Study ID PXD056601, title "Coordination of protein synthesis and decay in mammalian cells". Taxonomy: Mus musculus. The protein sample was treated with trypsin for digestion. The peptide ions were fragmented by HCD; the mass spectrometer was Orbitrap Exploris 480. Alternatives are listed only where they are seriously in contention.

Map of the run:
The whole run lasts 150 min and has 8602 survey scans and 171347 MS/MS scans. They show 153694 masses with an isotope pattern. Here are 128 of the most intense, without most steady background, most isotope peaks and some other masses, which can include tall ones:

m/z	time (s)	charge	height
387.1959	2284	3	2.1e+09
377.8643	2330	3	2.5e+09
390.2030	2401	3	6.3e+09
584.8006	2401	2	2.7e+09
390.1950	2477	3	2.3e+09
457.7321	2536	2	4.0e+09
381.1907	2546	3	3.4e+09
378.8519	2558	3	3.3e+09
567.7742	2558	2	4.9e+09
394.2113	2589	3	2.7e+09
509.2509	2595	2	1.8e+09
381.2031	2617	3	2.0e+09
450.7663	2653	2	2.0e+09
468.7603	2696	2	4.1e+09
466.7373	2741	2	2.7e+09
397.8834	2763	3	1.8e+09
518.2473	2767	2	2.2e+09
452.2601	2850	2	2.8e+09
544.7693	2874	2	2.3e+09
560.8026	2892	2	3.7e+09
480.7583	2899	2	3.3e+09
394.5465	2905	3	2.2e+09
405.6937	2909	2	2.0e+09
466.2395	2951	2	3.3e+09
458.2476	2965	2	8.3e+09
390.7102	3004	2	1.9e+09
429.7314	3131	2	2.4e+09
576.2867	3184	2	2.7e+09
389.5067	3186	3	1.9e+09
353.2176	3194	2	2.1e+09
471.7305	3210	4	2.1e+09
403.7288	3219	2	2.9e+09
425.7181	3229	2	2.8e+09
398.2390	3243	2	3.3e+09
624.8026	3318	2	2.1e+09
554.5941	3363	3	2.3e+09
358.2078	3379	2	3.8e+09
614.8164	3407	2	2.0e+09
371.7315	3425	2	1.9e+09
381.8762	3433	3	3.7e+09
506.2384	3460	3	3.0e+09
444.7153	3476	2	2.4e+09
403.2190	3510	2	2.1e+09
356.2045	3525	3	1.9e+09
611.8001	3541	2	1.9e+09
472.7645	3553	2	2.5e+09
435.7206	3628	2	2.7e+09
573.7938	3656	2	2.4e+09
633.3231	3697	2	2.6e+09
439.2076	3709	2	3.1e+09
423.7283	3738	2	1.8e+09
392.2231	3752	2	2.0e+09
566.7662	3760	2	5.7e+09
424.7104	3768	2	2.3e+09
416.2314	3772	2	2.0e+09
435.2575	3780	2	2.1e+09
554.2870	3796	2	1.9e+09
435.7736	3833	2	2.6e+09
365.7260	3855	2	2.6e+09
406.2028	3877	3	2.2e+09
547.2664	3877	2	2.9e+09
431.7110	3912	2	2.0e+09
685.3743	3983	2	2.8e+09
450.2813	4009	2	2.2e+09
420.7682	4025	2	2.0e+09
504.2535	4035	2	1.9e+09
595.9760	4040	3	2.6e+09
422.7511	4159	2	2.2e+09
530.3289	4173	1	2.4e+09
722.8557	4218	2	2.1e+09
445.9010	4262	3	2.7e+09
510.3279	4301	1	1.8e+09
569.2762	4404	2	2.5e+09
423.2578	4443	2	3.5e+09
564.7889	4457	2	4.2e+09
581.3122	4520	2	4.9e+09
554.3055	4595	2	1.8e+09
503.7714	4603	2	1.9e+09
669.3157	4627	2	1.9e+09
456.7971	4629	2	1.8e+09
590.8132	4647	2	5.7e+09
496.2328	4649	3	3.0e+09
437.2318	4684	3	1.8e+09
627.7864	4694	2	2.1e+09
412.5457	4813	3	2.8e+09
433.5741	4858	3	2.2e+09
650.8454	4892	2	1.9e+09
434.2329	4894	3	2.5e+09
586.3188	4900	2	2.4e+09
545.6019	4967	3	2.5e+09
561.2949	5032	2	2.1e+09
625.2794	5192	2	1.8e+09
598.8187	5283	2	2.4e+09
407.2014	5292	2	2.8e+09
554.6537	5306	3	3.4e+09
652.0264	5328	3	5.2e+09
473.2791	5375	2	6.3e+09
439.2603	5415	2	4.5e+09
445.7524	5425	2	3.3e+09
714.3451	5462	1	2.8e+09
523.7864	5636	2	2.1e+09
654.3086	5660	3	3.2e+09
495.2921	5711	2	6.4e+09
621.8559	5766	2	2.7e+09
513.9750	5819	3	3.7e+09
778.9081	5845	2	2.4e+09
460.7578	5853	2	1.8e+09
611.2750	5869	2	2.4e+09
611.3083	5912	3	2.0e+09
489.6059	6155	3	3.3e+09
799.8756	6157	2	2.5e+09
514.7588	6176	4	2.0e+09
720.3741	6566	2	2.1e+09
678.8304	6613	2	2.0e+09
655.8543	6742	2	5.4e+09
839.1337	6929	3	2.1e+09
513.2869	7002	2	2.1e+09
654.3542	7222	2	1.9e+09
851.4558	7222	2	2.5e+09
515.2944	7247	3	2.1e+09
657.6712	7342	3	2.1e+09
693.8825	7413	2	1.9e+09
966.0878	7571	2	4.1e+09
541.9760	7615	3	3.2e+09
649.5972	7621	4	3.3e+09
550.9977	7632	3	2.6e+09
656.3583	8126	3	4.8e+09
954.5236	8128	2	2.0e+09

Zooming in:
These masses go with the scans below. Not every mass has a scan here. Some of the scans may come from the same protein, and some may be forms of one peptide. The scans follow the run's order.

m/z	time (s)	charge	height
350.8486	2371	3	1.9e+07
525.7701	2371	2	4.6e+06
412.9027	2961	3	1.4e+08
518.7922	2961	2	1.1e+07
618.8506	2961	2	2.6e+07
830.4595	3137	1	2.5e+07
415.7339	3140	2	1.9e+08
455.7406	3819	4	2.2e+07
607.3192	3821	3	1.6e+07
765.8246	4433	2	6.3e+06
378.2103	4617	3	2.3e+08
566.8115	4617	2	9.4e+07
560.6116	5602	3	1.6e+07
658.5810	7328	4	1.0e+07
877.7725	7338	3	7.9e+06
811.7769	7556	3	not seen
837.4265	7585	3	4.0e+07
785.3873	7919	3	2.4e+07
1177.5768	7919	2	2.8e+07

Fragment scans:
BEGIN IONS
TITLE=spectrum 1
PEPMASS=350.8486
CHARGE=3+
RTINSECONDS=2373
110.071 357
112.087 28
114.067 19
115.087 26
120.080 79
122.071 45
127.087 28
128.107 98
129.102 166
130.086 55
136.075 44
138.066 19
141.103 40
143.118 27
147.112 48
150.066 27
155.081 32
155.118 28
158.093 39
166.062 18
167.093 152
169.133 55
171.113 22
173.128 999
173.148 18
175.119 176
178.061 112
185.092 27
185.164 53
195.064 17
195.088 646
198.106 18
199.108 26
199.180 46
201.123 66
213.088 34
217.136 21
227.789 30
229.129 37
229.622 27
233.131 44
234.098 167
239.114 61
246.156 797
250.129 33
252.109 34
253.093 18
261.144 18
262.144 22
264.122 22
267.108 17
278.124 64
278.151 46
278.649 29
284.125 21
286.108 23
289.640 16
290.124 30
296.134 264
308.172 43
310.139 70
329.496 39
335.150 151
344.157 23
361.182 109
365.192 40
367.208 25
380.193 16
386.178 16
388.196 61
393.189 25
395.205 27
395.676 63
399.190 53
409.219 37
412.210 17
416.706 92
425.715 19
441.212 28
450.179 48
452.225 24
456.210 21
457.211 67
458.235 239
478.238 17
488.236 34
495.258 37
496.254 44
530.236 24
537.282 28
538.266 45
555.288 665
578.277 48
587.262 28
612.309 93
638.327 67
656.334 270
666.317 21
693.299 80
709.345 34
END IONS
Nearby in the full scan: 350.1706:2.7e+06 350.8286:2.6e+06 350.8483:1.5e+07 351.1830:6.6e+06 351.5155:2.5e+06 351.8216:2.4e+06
Fragment assignments: y1 (175.119); y2 (246.156); y3 (361.182); y4 (458.235); y4^2 (229.622); y5 (555.288); y5^2 (278.151); y6 (656.334); y8^2 (425.715); b2 (201.123); b4 (395.205); b4^2 (198.106); b5 (496.254); y1-17 (158.093); y2-17 (229.129); y3-17 (344.157); y4-17 (441.212); y5-18 (537.282); y5-17 (538.266); y6-18 (638.327); y7-18^2 (388.196); y8-18^2 (416.706); b5-18 (478.238); a2 (173.128); a4 (367.208); internal IG-28 (143.118); internal GH-28 (167.093); internal IG (171.113); internal PD-28 (185.092); internal GH (195.088); internal TP (199.108); internal PD (213.088); internal HT (239.114); internal GHT-18 (278.124); internal PDA (284.125); internal GHT (296.134); internal IGH (308.172); internal PPD (310.139); internal GHTP (393.189); internal IGHT (409.219); immonium H (110.071); immonium R-17 (112.087)
Top candidate: SIGHTPPDAR 0.99

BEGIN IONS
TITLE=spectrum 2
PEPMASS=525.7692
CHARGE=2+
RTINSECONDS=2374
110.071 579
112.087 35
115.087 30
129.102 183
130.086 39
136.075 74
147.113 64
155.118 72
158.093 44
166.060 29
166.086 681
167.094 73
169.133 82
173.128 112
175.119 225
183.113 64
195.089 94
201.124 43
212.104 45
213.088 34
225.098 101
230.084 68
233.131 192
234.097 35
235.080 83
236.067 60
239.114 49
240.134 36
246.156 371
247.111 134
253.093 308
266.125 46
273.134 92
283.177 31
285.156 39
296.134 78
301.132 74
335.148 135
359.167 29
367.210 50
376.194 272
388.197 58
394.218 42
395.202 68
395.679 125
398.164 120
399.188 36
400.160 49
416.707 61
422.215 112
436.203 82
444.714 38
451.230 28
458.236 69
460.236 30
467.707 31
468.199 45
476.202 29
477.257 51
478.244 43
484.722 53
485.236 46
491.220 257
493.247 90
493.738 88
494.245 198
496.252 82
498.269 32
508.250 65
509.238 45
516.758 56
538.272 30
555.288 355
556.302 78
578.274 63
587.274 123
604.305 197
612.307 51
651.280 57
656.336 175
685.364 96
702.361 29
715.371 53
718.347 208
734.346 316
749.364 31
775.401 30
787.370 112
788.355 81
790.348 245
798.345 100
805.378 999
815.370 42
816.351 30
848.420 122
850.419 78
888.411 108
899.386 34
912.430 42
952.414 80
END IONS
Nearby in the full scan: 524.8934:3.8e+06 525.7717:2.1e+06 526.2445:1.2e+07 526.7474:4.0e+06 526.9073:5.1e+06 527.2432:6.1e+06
The same neutral mass as scan 1, in a different charge state and at about the same time. Recurring here: that scan's b2, b4, b5, y1, y2, y4, y5 and y6.
Fragment assignments: y1 (175.119); y2 (246.156); y4 (458.236); y5 (555.288); y6 (656.336); y8 (850.419); b2 (201.124); b4 (395.202); b5 (496.252); b8 (805.378); y1-17 (158.093); y7-18^2 (388.197); y8-18^2 (416.707); b2-18 (183.113); b3-18 (240.134); b5-18 (478.244); b8-18 (787.370); a2 (173.128); a4 (367.210); internal GHT (296.134); immonium H (110.071); immonium R-17 (112.087)
Top candidate: SIGHTPPDAR 0.99

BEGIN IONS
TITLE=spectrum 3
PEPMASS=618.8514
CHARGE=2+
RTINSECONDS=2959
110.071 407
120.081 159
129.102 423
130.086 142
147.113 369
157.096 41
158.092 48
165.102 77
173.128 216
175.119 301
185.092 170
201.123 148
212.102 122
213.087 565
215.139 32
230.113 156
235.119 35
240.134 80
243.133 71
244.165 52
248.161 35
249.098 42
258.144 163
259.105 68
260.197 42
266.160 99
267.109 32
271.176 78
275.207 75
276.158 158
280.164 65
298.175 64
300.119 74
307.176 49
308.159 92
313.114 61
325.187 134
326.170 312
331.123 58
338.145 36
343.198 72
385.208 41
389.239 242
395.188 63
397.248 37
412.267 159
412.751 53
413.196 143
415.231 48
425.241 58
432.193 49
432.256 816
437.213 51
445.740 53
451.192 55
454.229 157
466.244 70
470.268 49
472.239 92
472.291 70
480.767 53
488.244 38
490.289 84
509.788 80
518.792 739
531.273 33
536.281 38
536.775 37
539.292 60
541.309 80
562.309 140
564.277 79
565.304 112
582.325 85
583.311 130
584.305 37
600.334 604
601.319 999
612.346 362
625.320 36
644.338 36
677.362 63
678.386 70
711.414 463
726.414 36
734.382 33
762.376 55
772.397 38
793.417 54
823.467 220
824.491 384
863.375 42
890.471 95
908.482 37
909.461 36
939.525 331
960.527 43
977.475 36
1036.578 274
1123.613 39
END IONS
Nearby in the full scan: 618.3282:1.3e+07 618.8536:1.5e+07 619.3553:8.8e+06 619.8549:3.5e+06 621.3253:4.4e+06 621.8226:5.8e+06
Fragment assignments: y1 (147.113); y2 (275.207); y3 (412.267); y4 (541.309); y5 (612.346); y6 (711.414); y7 (824.491); y7^2 (412.751); y8 (939.525); y8^2 (470.268); y9 (1036.578); y9^2 (518.792); y10 (1123.613); y10^2 (562.309); b2 (201.123); b3 (298.175); y1-18 (129.102); y1-17 (130.086); y9-18^2 (509.788); b3-18 (280.164); b4-18 (395.188); b7-18 (678.386); a2 (173.128); internal SPD (300.119); internal PDI (326.170); internal AEH (338.145); internal PDIV (425.241); internal VAEH (437.213); internal PDIVAE (625.320); immonium H (110.071)
Top candidate: LSPDIVAEHKK 0.99

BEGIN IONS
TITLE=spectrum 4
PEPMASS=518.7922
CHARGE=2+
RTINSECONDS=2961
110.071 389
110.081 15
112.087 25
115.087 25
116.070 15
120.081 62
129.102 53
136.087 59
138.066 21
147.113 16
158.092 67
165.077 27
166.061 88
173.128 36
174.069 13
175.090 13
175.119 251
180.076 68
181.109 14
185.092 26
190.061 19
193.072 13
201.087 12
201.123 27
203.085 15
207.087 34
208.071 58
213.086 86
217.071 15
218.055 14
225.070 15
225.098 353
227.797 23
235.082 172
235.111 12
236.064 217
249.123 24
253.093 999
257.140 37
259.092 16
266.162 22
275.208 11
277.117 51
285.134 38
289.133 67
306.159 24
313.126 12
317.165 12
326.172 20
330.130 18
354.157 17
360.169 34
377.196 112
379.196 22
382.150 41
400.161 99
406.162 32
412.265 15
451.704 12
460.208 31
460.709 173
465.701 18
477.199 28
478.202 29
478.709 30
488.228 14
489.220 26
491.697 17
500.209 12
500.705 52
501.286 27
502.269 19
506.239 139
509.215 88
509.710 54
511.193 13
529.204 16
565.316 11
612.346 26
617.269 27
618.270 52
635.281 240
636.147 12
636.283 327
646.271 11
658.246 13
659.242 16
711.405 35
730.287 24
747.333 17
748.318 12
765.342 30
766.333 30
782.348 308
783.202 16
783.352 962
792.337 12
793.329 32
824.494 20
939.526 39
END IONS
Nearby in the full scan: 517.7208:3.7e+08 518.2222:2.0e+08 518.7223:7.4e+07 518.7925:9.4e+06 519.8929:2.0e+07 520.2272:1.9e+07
Against scan 3, the neutral mass is about 200.12 Da lighter. The two peak together, so the shorter may have broken off the longer in the ion source. Shared peaks include scan 3's y1, y2, y3, y5, y6, y7 and y8.
Fragment assignments: y1 (147.113); y2 (275.208); y3 (412.265); y5 (612.346); y6 (711.405); y7 (824.494); y8 (939.526); b2 (213.086); b3 (326.172); y1-18 (129.102); a2 (185.092); immonium H (110.071)
Top candidate: PDIVAEHKK 0.75

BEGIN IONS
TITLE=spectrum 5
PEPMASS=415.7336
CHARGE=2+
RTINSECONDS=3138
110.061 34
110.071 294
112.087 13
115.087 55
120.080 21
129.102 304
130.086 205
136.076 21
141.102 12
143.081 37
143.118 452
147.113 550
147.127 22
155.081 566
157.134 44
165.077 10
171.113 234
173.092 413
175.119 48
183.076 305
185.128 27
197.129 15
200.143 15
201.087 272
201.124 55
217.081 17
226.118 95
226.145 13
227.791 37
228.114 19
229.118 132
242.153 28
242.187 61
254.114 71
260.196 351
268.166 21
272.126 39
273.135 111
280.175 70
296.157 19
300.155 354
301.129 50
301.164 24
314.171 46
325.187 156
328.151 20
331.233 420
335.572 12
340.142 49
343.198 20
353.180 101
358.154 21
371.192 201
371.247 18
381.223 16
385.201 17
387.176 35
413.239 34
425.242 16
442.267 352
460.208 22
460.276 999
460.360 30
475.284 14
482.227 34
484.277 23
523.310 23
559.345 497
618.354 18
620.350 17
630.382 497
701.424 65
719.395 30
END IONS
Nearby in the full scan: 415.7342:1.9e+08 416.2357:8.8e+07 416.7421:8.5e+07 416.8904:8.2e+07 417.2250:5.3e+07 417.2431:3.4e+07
Fragment assignments: y1 (147.113); y2 (260.196); y3 (331.233); y4 (460.276); y5 (559.345); y5^2 (280.175); y6 (630.382); y7 (701.424); b2 (201.087); b3 (272.126); b4 (371.192); y1-18 (129.102); y1-17 (130.086); y2-18 (242.187); y4-18 (442.267); b2-18 (183.076); b3-18 (254.114); b4-18 (353.180); b5-18 (482.227); a2 (173.092); a4 (343.198); internal AA-28 (115.087); internal AA (143.081); internal AV-28 (143.118); internal AL-28 (157.134); internal AV (171.113); internal AL (185.128); internal VE-28 (201.124); internal VE (229.118); internal AVE (300.155); internal EAL (314.171); internal VEAL (413.239)
Top candidate: EAAVEALK 0.99

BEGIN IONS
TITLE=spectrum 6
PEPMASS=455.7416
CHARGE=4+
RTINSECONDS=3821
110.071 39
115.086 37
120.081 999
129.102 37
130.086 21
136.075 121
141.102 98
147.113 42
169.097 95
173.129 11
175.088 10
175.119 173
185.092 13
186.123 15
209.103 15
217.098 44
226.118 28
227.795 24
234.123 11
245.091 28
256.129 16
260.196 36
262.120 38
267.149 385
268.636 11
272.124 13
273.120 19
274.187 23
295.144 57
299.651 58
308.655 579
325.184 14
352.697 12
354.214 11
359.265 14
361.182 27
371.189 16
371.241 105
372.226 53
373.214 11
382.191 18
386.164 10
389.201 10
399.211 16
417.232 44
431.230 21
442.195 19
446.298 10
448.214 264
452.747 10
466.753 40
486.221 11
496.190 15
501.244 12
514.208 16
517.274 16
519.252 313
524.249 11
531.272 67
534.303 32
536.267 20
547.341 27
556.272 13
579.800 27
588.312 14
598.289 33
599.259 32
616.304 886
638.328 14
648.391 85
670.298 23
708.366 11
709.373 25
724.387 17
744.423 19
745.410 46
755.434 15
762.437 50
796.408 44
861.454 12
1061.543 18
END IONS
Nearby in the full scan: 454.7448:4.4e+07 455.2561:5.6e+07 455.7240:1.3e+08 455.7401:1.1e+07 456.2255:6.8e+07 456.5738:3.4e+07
Fragment assignments: y1 (175.119); y2 (274.187); y3 (371.241); y3^2 (186.123); y4 (534.303); y13^2 (796.408); b6 (724.387); b7 (861.454); b7^2 (431.230); b8^2 (466.753); b9 (1061.543); b9^2 (531.272); b10^2 (579.800); y3-17 (354.214); y4-17 (517.274); immonium H (110.071); immonium Y (136.075)
Top candidate: LDERPIHAEPQYPVR 0.90
Another precursor seems to contribute: FNTTSVIK (2+), giving y1 (147.113); y2 (260.196); b2 (262.120); y3 (359.265); y4 (446.298); y5 (547.341); y6 (648.391); y7 (762.437)

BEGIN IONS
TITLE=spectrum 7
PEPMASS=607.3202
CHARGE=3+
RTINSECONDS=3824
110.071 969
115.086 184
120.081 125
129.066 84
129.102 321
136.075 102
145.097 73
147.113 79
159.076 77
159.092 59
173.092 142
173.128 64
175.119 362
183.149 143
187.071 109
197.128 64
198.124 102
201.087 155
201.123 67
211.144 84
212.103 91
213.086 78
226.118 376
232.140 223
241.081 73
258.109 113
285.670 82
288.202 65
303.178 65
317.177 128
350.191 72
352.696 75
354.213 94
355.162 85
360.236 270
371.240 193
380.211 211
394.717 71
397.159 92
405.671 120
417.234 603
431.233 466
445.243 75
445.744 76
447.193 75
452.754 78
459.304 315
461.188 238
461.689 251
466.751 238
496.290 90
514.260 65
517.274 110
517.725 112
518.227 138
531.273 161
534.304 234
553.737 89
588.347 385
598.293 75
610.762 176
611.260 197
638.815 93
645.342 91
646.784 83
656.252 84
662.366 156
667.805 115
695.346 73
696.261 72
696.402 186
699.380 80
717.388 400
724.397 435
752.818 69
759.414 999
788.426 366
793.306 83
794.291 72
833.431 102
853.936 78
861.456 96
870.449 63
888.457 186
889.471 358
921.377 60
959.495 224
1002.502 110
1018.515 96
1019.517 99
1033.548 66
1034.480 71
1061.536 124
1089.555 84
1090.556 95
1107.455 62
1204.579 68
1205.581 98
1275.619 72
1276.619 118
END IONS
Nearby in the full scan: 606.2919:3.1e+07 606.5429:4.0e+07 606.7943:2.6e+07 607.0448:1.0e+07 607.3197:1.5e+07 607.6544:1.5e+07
Same neutral mass as scan 6, in a different charge state and at about the same time. The peaks in common include scan 6's b7, b7^2, b8^2, b9, b9^2, y1, y3 and y4.
Fragment assignments: y1 (175.119); y3 (371.240); y4 (534.304); y5 (662.366); y6 (759.414); y6^2 (380.211); y7 (888.457); y8 (959.495); y14^2 (853.936); b4 (514.260); b6 (724.397); b7 (861.456); b7^2 (431.233); b8^2 (466.751); b9 (1061.536); b9^2 (531.273); y3-17 (354.213); y4-17 (517.274); y7-18 (870.449); a2 (201.123); a6 (696.402); a9 (1033.548); internal EPQ (355.162); internal ERPI (496.290); internal EPQY (518.227); immonium H (110.071); immonium Y (136.075)
Top candidate: LDERPIHAEPQYPVR 0.99
Another precursor seems to contribute: LPQEEGDHQIADAETAEEVKGR (4+), giving b2 (211.144); y2 (232.140); y3 (360.236); y4 (459.304); y5 (588.347); y6 (717.388); y7 (788.426); y8 (889.471); y9 (1018.515); y10 (1089.555); y11 (1204.579); y12 (1275.619)

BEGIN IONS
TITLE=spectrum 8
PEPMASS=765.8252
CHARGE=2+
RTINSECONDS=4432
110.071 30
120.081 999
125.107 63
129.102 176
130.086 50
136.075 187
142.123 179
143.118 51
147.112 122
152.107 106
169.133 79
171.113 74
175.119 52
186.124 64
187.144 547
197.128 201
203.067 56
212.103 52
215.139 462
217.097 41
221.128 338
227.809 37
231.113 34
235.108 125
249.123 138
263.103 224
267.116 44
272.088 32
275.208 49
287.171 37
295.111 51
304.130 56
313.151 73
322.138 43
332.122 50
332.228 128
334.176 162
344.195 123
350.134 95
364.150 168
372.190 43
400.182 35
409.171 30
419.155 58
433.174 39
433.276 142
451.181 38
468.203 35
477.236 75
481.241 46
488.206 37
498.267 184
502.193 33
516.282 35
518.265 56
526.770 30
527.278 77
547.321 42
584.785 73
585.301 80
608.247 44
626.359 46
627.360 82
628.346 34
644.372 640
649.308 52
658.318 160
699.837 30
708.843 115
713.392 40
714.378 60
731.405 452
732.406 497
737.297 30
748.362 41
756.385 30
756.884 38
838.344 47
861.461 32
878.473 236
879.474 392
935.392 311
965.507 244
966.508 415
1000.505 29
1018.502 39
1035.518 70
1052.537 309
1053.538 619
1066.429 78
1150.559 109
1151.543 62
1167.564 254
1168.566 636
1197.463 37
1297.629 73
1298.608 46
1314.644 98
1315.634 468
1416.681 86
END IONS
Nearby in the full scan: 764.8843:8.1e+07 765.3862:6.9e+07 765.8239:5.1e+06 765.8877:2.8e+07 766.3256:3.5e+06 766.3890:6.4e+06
Fragment assignments: y1 (147.112); y6 (608.247); y7 (737.297); y8 (838.344); y9 (935.392); y9^2 (468.203); y10 (1066.429); y11 (1197.463); b2 (171.113); b3 (334.176); y1-18 (129.102); y1-17 (130.086); a2 (143.118); immonium Y (136.075)
Top candidate: AVYMMPTEGDDSSK 0.90
Another precursor seems to contribute: LTFDSSFSPNTGKK (2+), giving b2 (215.139); y2 (275.208); y3 (332.228); y4 (433.276); b4 (477.236); y5 (547.321); y6 (644.372); y7 (731.405); y8 (878.473); y9 (965.507); y10 (1052.537); y11 (1167.564)

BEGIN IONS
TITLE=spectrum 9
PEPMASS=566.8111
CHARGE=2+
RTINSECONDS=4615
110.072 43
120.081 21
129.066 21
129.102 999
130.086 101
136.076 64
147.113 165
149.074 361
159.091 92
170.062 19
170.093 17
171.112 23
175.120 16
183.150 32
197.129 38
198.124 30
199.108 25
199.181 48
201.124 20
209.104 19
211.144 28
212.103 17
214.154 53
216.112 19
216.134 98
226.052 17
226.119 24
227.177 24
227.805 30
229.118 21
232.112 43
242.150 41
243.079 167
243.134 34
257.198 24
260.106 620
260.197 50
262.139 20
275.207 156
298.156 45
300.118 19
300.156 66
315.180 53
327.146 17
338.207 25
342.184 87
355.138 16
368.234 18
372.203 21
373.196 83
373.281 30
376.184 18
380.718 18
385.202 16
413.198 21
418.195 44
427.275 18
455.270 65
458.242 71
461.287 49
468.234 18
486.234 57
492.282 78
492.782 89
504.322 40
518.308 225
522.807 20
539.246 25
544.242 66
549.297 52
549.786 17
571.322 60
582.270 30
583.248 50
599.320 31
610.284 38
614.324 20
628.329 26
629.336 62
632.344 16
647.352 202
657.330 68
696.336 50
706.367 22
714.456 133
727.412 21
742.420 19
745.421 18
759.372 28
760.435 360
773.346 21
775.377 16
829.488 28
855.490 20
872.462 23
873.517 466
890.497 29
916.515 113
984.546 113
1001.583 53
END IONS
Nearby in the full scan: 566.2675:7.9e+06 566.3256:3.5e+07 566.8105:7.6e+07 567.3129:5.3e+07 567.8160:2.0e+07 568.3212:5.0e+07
Fragment assignments: y1 (147.113); y2 (275.207); y3 (461.287); y4 (518.308); y5 (647.352); y6 (760.435); y6^2 (380.718); y7 (873.517); y8 (1001.583); b2 (260.106); y1-18 (129.102); y1-17 (130.086); y2-18 (257.198); y5-18 (629.336); y6-18 (742.420); y6-17^2 (372.203); y8-17 (984.546); y8-18^2 (492.282); y8-17^2 (492.782); b2-17 (243.079); a2 (232.112); internal IL-28 (199.181); internal QI-28 (214.154); internal IL (227.177); internal QI (242.150); internal LE (243.134); internal LEG (300.156); internal WK (315.180); internal LEGW (486.234); immonium W (159.091)
Top candidate: MQILEGWKK 0.99
Another precursor seems to contribute: SKSDPIMLLK (2+), giving b2 (216.134); y2 (260.197); y3 (373.281); b4 (418.195); y4 (504.322); b6 (628.329); y6 (714.456); b7 (759.372); y7 (829.488); y8 (916.515)

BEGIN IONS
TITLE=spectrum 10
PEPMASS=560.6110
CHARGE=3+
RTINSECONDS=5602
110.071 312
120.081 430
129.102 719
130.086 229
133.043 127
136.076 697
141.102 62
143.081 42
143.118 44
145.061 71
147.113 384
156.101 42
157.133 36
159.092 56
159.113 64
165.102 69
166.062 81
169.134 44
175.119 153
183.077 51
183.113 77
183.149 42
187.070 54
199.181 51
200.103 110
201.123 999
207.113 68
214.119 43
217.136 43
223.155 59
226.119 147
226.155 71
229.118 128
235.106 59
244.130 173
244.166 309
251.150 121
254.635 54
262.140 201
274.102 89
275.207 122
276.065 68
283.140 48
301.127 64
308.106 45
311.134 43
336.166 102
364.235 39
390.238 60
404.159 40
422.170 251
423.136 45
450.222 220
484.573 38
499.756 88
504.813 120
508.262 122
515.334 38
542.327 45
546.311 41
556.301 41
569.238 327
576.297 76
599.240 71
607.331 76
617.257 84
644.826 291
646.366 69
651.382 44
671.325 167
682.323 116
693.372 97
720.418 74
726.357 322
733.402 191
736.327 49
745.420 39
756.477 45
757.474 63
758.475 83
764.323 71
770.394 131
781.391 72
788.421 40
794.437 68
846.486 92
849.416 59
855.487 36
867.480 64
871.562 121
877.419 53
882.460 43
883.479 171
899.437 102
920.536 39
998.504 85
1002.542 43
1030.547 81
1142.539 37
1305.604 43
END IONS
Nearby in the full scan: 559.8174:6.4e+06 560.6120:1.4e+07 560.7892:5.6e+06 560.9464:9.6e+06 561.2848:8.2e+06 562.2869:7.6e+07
Fragment assignments: y1 (147.113); y2 (262.140); y3 (422.170); y4 (569.238); y5 (682.323); y6 (781.391); y9^2 (576.297); y10^2 (644.826); y11^2 (726.357); y11^3 (484.573); b2 (229.118); b7 (899.437); b7^2 (450.222); b8 (998.504); b8^2 (499.756); b9^2 (556.301); y1-18 (129.102); y1-17 (130.086); y2-18 (244.130); y3-18 (404.159); a2 (201.123); internal C(cam)D (276.065); internal YH (301.127); internal FC(cam) (308.106); internal FC(cam)D (423.136); internal HRVD (508.262); immonium H (110.071); immonium F (120.081); immonium C(cam) (133.043); immonium Y (136.076)
Top candidate: DLYHRVDVIFC(cam)DK 0.99

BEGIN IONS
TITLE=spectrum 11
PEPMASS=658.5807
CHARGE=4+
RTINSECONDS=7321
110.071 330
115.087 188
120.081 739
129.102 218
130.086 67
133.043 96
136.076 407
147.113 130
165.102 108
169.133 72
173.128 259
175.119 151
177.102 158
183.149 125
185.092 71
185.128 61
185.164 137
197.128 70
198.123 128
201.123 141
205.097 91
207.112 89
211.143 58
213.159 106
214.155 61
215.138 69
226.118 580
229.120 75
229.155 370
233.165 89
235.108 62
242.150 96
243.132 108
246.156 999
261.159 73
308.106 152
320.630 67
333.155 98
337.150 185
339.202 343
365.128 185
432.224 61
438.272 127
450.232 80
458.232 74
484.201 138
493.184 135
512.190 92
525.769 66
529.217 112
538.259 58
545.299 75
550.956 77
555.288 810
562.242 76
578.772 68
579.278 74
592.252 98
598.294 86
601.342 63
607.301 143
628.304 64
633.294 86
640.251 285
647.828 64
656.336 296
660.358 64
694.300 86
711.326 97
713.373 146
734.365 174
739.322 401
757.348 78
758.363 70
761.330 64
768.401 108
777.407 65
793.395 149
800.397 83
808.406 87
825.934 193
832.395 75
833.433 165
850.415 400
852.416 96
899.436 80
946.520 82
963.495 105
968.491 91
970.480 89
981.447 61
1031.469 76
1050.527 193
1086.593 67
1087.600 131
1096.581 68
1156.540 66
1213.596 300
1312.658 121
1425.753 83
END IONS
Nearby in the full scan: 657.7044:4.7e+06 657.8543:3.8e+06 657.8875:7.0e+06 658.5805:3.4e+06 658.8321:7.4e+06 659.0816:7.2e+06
Against scan 1, the neutral mass is about 1580.77 Da heavier. Shared peaks include that scan's y1, y2, y4, y5 and y6.
Fragment assignments: y1 (175.119); y2 (246.156); y4 (458.232); y5 (555.288); y6 (656.336); y7 (793.395); y8 (850.415); y9 (963.495); y10 (1050.527); y10^2 (525.769); y11 (1213.596); y11^2 (607.301); y12 (1312.658); y13 (1425.753); y13^2 (713.373); y14^2 (777.407); y15^2 (825.934); y15^3 (550.956); b2 (308.106); b3 (365.128); b4 (512.190); b5 (640.251); b6 (739.322); b8 (981.447); y5-17 (538.259); y11-18^2 (598.294); y12-18^2 (647.828); y14-18^2 (768.401); a4 (484.201); a6 (711.326); internal SI-28 (173.128); internal GF-28 (177.102); internal VL-28 (185.164); internal PQ-28 (198.123); internal SI (201.123); internal GF (205.097); internal VL (213.159); internal QL-28 (214.155); internal LE-28 (215.138); internal PQ (226.118); internal QL (242.150); internal LE (243.132); internal GFQ (333.155); internal PQL (339.202); internal GFQV (432.224); internal PQLV (438.272); internal C(cam)GFQ (493.184); immonium H (110.071); immonium F (120.081); immonium C(cam) (133.043); immonium Y (136.076)
Top candidate: FC(cam)GFQVLEPQLVYSIGHTPPDAR 0.99

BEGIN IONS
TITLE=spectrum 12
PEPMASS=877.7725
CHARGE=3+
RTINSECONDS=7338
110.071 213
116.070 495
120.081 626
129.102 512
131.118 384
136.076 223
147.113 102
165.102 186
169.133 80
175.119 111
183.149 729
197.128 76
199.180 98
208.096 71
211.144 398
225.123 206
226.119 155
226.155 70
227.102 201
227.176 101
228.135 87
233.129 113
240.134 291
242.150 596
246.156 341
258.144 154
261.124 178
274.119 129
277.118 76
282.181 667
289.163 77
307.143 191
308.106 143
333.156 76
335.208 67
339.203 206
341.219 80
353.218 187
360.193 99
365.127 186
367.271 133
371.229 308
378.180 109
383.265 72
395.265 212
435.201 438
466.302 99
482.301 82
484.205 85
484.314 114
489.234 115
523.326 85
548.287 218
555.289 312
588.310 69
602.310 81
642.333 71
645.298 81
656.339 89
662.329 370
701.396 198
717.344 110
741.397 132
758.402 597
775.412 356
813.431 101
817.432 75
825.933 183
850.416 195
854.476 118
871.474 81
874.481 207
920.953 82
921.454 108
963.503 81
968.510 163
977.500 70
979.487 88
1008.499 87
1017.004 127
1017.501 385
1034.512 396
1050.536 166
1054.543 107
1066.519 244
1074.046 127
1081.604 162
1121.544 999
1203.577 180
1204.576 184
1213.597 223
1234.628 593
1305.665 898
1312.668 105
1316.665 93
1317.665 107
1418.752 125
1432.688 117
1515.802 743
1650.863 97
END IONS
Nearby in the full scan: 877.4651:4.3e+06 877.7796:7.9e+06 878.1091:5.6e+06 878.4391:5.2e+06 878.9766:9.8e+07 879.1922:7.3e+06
The same neutral mass as scan 11, in a different charge state and at about the same time. Shared peaks include scan 11's y5, y6, y8, y9, y10, y11, y12 and y15^2.
Fragment assignments: y1 (175.119); y2 (246.156); y5 (555.289); y6 (656.339); y8 (850.416); y9 (963.503); y10 (1050.536); y11 (1213.597); y12 (1312.668); y15 (1650.863); y15^2 (825.933); b2 (308.106); b3 (365.127); b17-18^2 (979.487); immonium H (110.071); immonium F (120.081); immonium Y (136.076)
Top candidate: FC(cam)GFQVLEPQLVYSIGHTPPDAR 0.99
Another precursor seems to contribute: EKLILPYVELDLHSYDLGIENR (3+), giving b2 (258.144); y2 (289.163); b3 (371.229); b4 (484.314); y5 (588.310); y6 (701.396); y9 (1066.519); y10 (1203.577); y11 (1316.665)

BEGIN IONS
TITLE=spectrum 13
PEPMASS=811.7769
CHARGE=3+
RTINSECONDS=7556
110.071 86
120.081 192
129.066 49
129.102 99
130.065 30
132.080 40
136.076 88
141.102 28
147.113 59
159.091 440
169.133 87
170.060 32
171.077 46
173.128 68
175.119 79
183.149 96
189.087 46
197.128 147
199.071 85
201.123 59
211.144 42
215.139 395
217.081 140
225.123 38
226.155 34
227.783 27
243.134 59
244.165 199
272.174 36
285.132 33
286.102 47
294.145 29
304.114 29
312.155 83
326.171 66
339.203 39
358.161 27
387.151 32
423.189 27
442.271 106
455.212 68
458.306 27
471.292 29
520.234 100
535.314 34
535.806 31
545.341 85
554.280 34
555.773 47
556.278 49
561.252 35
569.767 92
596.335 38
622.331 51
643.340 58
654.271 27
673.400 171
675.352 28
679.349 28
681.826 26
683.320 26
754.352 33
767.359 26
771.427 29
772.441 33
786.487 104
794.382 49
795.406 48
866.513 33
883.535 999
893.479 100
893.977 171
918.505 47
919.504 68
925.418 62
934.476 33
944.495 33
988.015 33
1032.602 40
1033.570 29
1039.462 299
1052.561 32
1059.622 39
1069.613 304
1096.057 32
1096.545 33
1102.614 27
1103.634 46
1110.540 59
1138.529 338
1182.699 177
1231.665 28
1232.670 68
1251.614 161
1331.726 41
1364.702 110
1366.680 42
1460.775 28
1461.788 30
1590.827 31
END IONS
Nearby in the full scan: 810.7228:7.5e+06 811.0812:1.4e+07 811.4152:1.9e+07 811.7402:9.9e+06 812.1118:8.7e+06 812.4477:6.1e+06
Fragment assignments: y1 (175.119); y4 (458.306); y5 (545.341); y6 (673.400); y7 (786.487); y8 (883.535); y8^2 (442.271); y9 (1069.613); y9^2 (535.314); y10 (1182.699); b2 (201.123); b6 (622.331); b7 (679.349); b8 (794.382); b9 (925.418); b10 (1039.462); b10^2 (520.234); b11 (1138.529); b11^2 (569.767); b12 (1251.614); b13 (1364.702); y8-17 (866.513); b3-17 (312.155); b11-17^2 (561.252); a2 (173.128); a11 (1110.540); internal PI-28 (183.149); internal PI (211.144); internal PIQ (339.203); immonium H (110.071); immonium W (159.091)
Top candidate: SLQGVHGDMNVILWPIQSGILR 0.99

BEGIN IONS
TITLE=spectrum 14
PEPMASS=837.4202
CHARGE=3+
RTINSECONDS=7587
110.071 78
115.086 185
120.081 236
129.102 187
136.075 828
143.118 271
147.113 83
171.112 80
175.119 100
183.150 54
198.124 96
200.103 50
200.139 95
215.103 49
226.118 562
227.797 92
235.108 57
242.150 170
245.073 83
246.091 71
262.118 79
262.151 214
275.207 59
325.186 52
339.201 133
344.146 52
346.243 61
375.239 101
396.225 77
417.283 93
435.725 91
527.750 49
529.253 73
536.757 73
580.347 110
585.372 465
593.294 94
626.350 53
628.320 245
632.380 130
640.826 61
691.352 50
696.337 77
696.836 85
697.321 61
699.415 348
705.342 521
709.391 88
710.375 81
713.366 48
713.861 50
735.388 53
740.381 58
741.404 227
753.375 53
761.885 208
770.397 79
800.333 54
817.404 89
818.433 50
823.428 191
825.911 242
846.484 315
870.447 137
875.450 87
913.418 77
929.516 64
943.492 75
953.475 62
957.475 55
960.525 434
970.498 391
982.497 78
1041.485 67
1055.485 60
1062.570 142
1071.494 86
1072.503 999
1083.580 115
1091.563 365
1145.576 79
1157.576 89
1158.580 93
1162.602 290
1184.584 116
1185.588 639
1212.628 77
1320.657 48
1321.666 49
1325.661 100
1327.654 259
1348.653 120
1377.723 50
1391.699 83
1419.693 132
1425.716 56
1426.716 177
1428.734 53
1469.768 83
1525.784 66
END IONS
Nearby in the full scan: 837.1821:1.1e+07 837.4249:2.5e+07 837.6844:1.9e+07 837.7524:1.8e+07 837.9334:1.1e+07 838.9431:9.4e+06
Fragment assignments: y1 (175.119); y2 (262.151); y3 (375.239); y5 (585.372); y6 (699.415); y7 (846.484); y8 (960.525); y9 (1091.563); y10 (1162.602); y11 (1325.661); b4 (529.253); b5 (628.320); b6 (741.404); b7 (870.447); b7^2 (435.725); b8 (957.475); b9 (1072.503); b9^2 (536.757); b10 (1185.588); b10^2 (593.294); b11 (1348.653); b12 (1419.693); y8-17 (943.492); y10-17 (1145.576); y17-18^2 (982.497); b9-17 (1055.485); b9-18^2 (527.750); a11 (1320.657); a12 (1391.699); internal YA (235.108); internal MN (246.091); internal NF (262.118); internal NPI (325.186); immonium F (120.081); immonium Y (136.075); a11 iso1 (1321.666)
Top candidate: RGWEVLESDLYAMNFNPIISR 0.99

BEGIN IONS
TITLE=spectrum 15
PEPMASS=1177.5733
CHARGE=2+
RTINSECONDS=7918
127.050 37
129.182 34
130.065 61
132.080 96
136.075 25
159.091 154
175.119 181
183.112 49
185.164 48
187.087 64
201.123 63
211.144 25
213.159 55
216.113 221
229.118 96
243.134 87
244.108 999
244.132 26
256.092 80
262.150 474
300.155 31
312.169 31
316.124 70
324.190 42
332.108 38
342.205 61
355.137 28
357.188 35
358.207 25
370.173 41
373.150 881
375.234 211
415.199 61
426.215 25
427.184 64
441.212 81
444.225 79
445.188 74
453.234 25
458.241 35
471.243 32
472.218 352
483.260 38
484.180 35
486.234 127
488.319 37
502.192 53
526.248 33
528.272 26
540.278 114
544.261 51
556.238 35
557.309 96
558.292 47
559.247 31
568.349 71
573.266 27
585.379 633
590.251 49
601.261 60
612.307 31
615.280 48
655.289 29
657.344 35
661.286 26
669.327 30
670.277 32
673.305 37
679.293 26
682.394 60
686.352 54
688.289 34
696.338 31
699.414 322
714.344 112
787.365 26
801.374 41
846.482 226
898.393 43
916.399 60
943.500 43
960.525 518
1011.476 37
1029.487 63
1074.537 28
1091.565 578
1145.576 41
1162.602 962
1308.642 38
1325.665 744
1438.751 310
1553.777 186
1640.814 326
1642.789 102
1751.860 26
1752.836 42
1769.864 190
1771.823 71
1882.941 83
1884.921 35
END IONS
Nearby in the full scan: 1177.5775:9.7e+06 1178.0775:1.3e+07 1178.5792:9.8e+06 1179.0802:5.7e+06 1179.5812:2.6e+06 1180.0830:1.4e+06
Against scan 14, this peptide measures about 156.11 Da lighter. The peaks in common include scan 14's y2, y3, y6, y7, y8, y9, y10 and y11. Moved by the same mass: scan 14's b4 to 373.150 (b3 here), b5 to 472.218 (b4 here), b7 to 714.344 (b6 here), b8 to 801.374 (b7 here), b9 to 916.399 (b8 here).
Fragment assignments: y1 (175.119); y2 (262.150); y3 (375.234); y4 (488.319); y6 (699.414); y7 (846.482); y8 (960.525); y9 (1091.565); y10 (1162.602); y11 (1325.665); y12 (1438.751); y13 (1553.777); y14 (1640.814); y15 (1769.864); y16 (1882.941); b2 (244.108); b3 (373.150); b4 (472.218); b6 (714.344); b7 (801.374); b8 (916.399); b9 (1029.487); y3-17 (358.207); y5-17 (568.349); y6-17 (682.394); y8-17 (943.500); y9-17 (1074.537); y10-17 (1145.576); y11-17 (1308.642); y15-17 (1752.836); b3-18 (355.137); b6-18 (696.338); b8-18 (898.393); b9-18 (1011.476); a2 (216.113); a4 (444.225); a6 (686.352); internal IS-18 (183.112); internal VL-28 (185.164); internal IS (201.123); internal PI (211.144); internal VL (213.159); internal EV (229.118); internal LE (243.134); internal EVL-18 (324.190); internal ESD (332.108); internal EVL (342.205); internal WEV (415.199); internal EVLE (471.243); immonium Y (136.075); immonium W (159.091)
Top candidate: GWEVLESDLYAMNFNPIISR 0.99

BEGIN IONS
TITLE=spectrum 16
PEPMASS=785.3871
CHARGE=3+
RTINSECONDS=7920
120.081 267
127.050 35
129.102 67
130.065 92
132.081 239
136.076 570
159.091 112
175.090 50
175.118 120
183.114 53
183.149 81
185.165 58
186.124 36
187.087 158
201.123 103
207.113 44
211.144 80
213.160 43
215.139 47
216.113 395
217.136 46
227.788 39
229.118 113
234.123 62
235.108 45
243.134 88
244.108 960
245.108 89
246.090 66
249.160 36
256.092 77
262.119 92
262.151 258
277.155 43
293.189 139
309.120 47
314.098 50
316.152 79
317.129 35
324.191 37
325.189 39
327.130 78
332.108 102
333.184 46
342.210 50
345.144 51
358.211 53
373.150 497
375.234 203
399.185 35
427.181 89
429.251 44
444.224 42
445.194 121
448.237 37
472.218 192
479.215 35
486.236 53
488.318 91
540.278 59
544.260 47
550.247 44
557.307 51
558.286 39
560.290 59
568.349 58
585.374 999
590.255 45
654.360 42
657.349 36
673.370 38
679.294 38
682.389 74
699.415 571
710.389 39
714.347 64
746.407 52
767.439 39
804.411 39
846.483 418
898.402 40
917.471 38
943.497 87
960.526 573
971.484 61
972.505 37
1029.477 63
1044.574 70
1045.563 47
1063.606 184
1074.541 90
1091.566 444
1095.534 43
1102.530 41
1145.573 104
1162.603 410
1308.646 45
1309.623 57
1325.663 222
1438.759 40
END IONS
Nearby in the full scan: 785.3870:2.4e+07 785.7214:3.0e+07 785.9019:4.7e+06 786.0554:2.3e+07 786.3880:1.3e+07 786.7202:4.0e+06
The same neutral mass as scan 15, in a different charge state and at about the same time. Recurring here: that scan's y4, y6, y7, y8, y9, y10, y11 and y12.
Fragment assignments: y1 (175.118); y2 (262.151); y3 (375.234); y4 (488.318); y5 (585.374); y5^2 (293.189); y6 (699.415); y7 (846.483); y8 (960.526); y9 (1091.566); y10 (1162.603); y11 (1325.663); y12 (1438.759); b2 (244.108); b3 (373.150); b4 (472.218); b6 (714.347); y3-17 (358.211); y5-17 (568.349); y6-17 (682.389); y8-17 (943.497); y9-17 (1074.541); y10-17 (1145.573); y11-17 (1308.646); b8-18 (898.402); a2 (216.113); a4 (444.224); internal IS-18 (183.114); internal PI-28 (183.149); internal VL-28 (185.165); internal IS (201.123); internal YA-28 (207.113); internal PI (211.144); internal VL (213.160); internal LE-28 (215.139); internal EV (229.118); internal NF-28 (234.123); internal YA (235.108); internal LE (243.134); internal MN (246.090); internal LY-28 (249.160); internal NF (262.119); internal LY (277.155); internal ESD-18 (314.098); internal SDL (316.152); internal AMN (317.129); internal NPI (325.189); internal ESD (332.108); internal LESD (445.194); internal SDLY (479.215); immonium F (120.081); immonium Y (136.076); immonium W (159.091)
Top candidate: GWEVLESDLYAMNFNPIISR 0.99

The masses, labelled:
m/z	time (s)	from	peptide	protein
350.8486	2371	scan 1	SIGHTPPDAR	Nqo1
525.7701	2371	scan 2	SIGHTPPDAR	Nqo1
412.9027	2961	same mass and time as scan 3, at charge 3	LSPDIVAEHKK	Nqo1
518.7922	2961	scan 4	PDIVAEHKK (uncertain)	Nqo1, if the peptide is right
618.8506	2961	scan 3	LSPDIVAEHKK	Nqo1
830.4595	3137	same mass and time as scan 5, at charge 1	EAAVEALK	Nqo1
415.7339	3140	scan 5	EAAVEALK	Nqo1
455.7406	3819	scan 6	LDERPIHAEPQYPVR	Cdh2
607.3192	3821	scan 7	LDERPIHAEPQYPVR	Cdh2
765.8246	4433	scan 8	AVYMMPTEGDDSSK	Usp7
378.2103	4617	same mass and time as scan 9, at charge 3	MQILEGWKK	Nqo1
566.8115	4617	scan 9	MQILEGWKK	Nqo1
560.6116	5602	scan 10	DLYHRVDVIFC(cam)DK	Usp7
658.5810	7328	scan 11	FC(cam)GFQVLEPQLVYSIGHTPPDAR	Nqo1
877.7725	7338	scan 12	FC(cam)GFQVLEPQLVYSIGHTPPDAR	Nqo1
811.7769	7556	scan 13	SLQGVHGDMNVILWPIQSGILR	Nqo1
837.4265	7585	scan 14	RGWEVLESDLYAMNFNPIISR	Nqo1
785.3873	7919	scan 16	GWEVLESDLYAMNFNPIISR	Nqo1
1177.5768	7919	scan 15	GWEVLESDLYAMNFNPIISR	Nqo1

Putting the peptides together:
- Scans 1, 2, 3, 5, 9, 11, 12, 13, 14, 15 and 16: 8 peptides of NAD(P)H dehydrogenase [quinone] 1 (Nqo1, Q64669). These scans cover residues 24-31, 33-53, 81-91 and 157-210 of its 274 residues. Scan 4 may belong here too.
- Scans 8 and 10: 2 peptides of Ubiquitin carboxyl-terminal hydrolase 7 (Usp7, Q6A4J8). These scans cover residues 242-255 and 790-802 of its 1103 residues.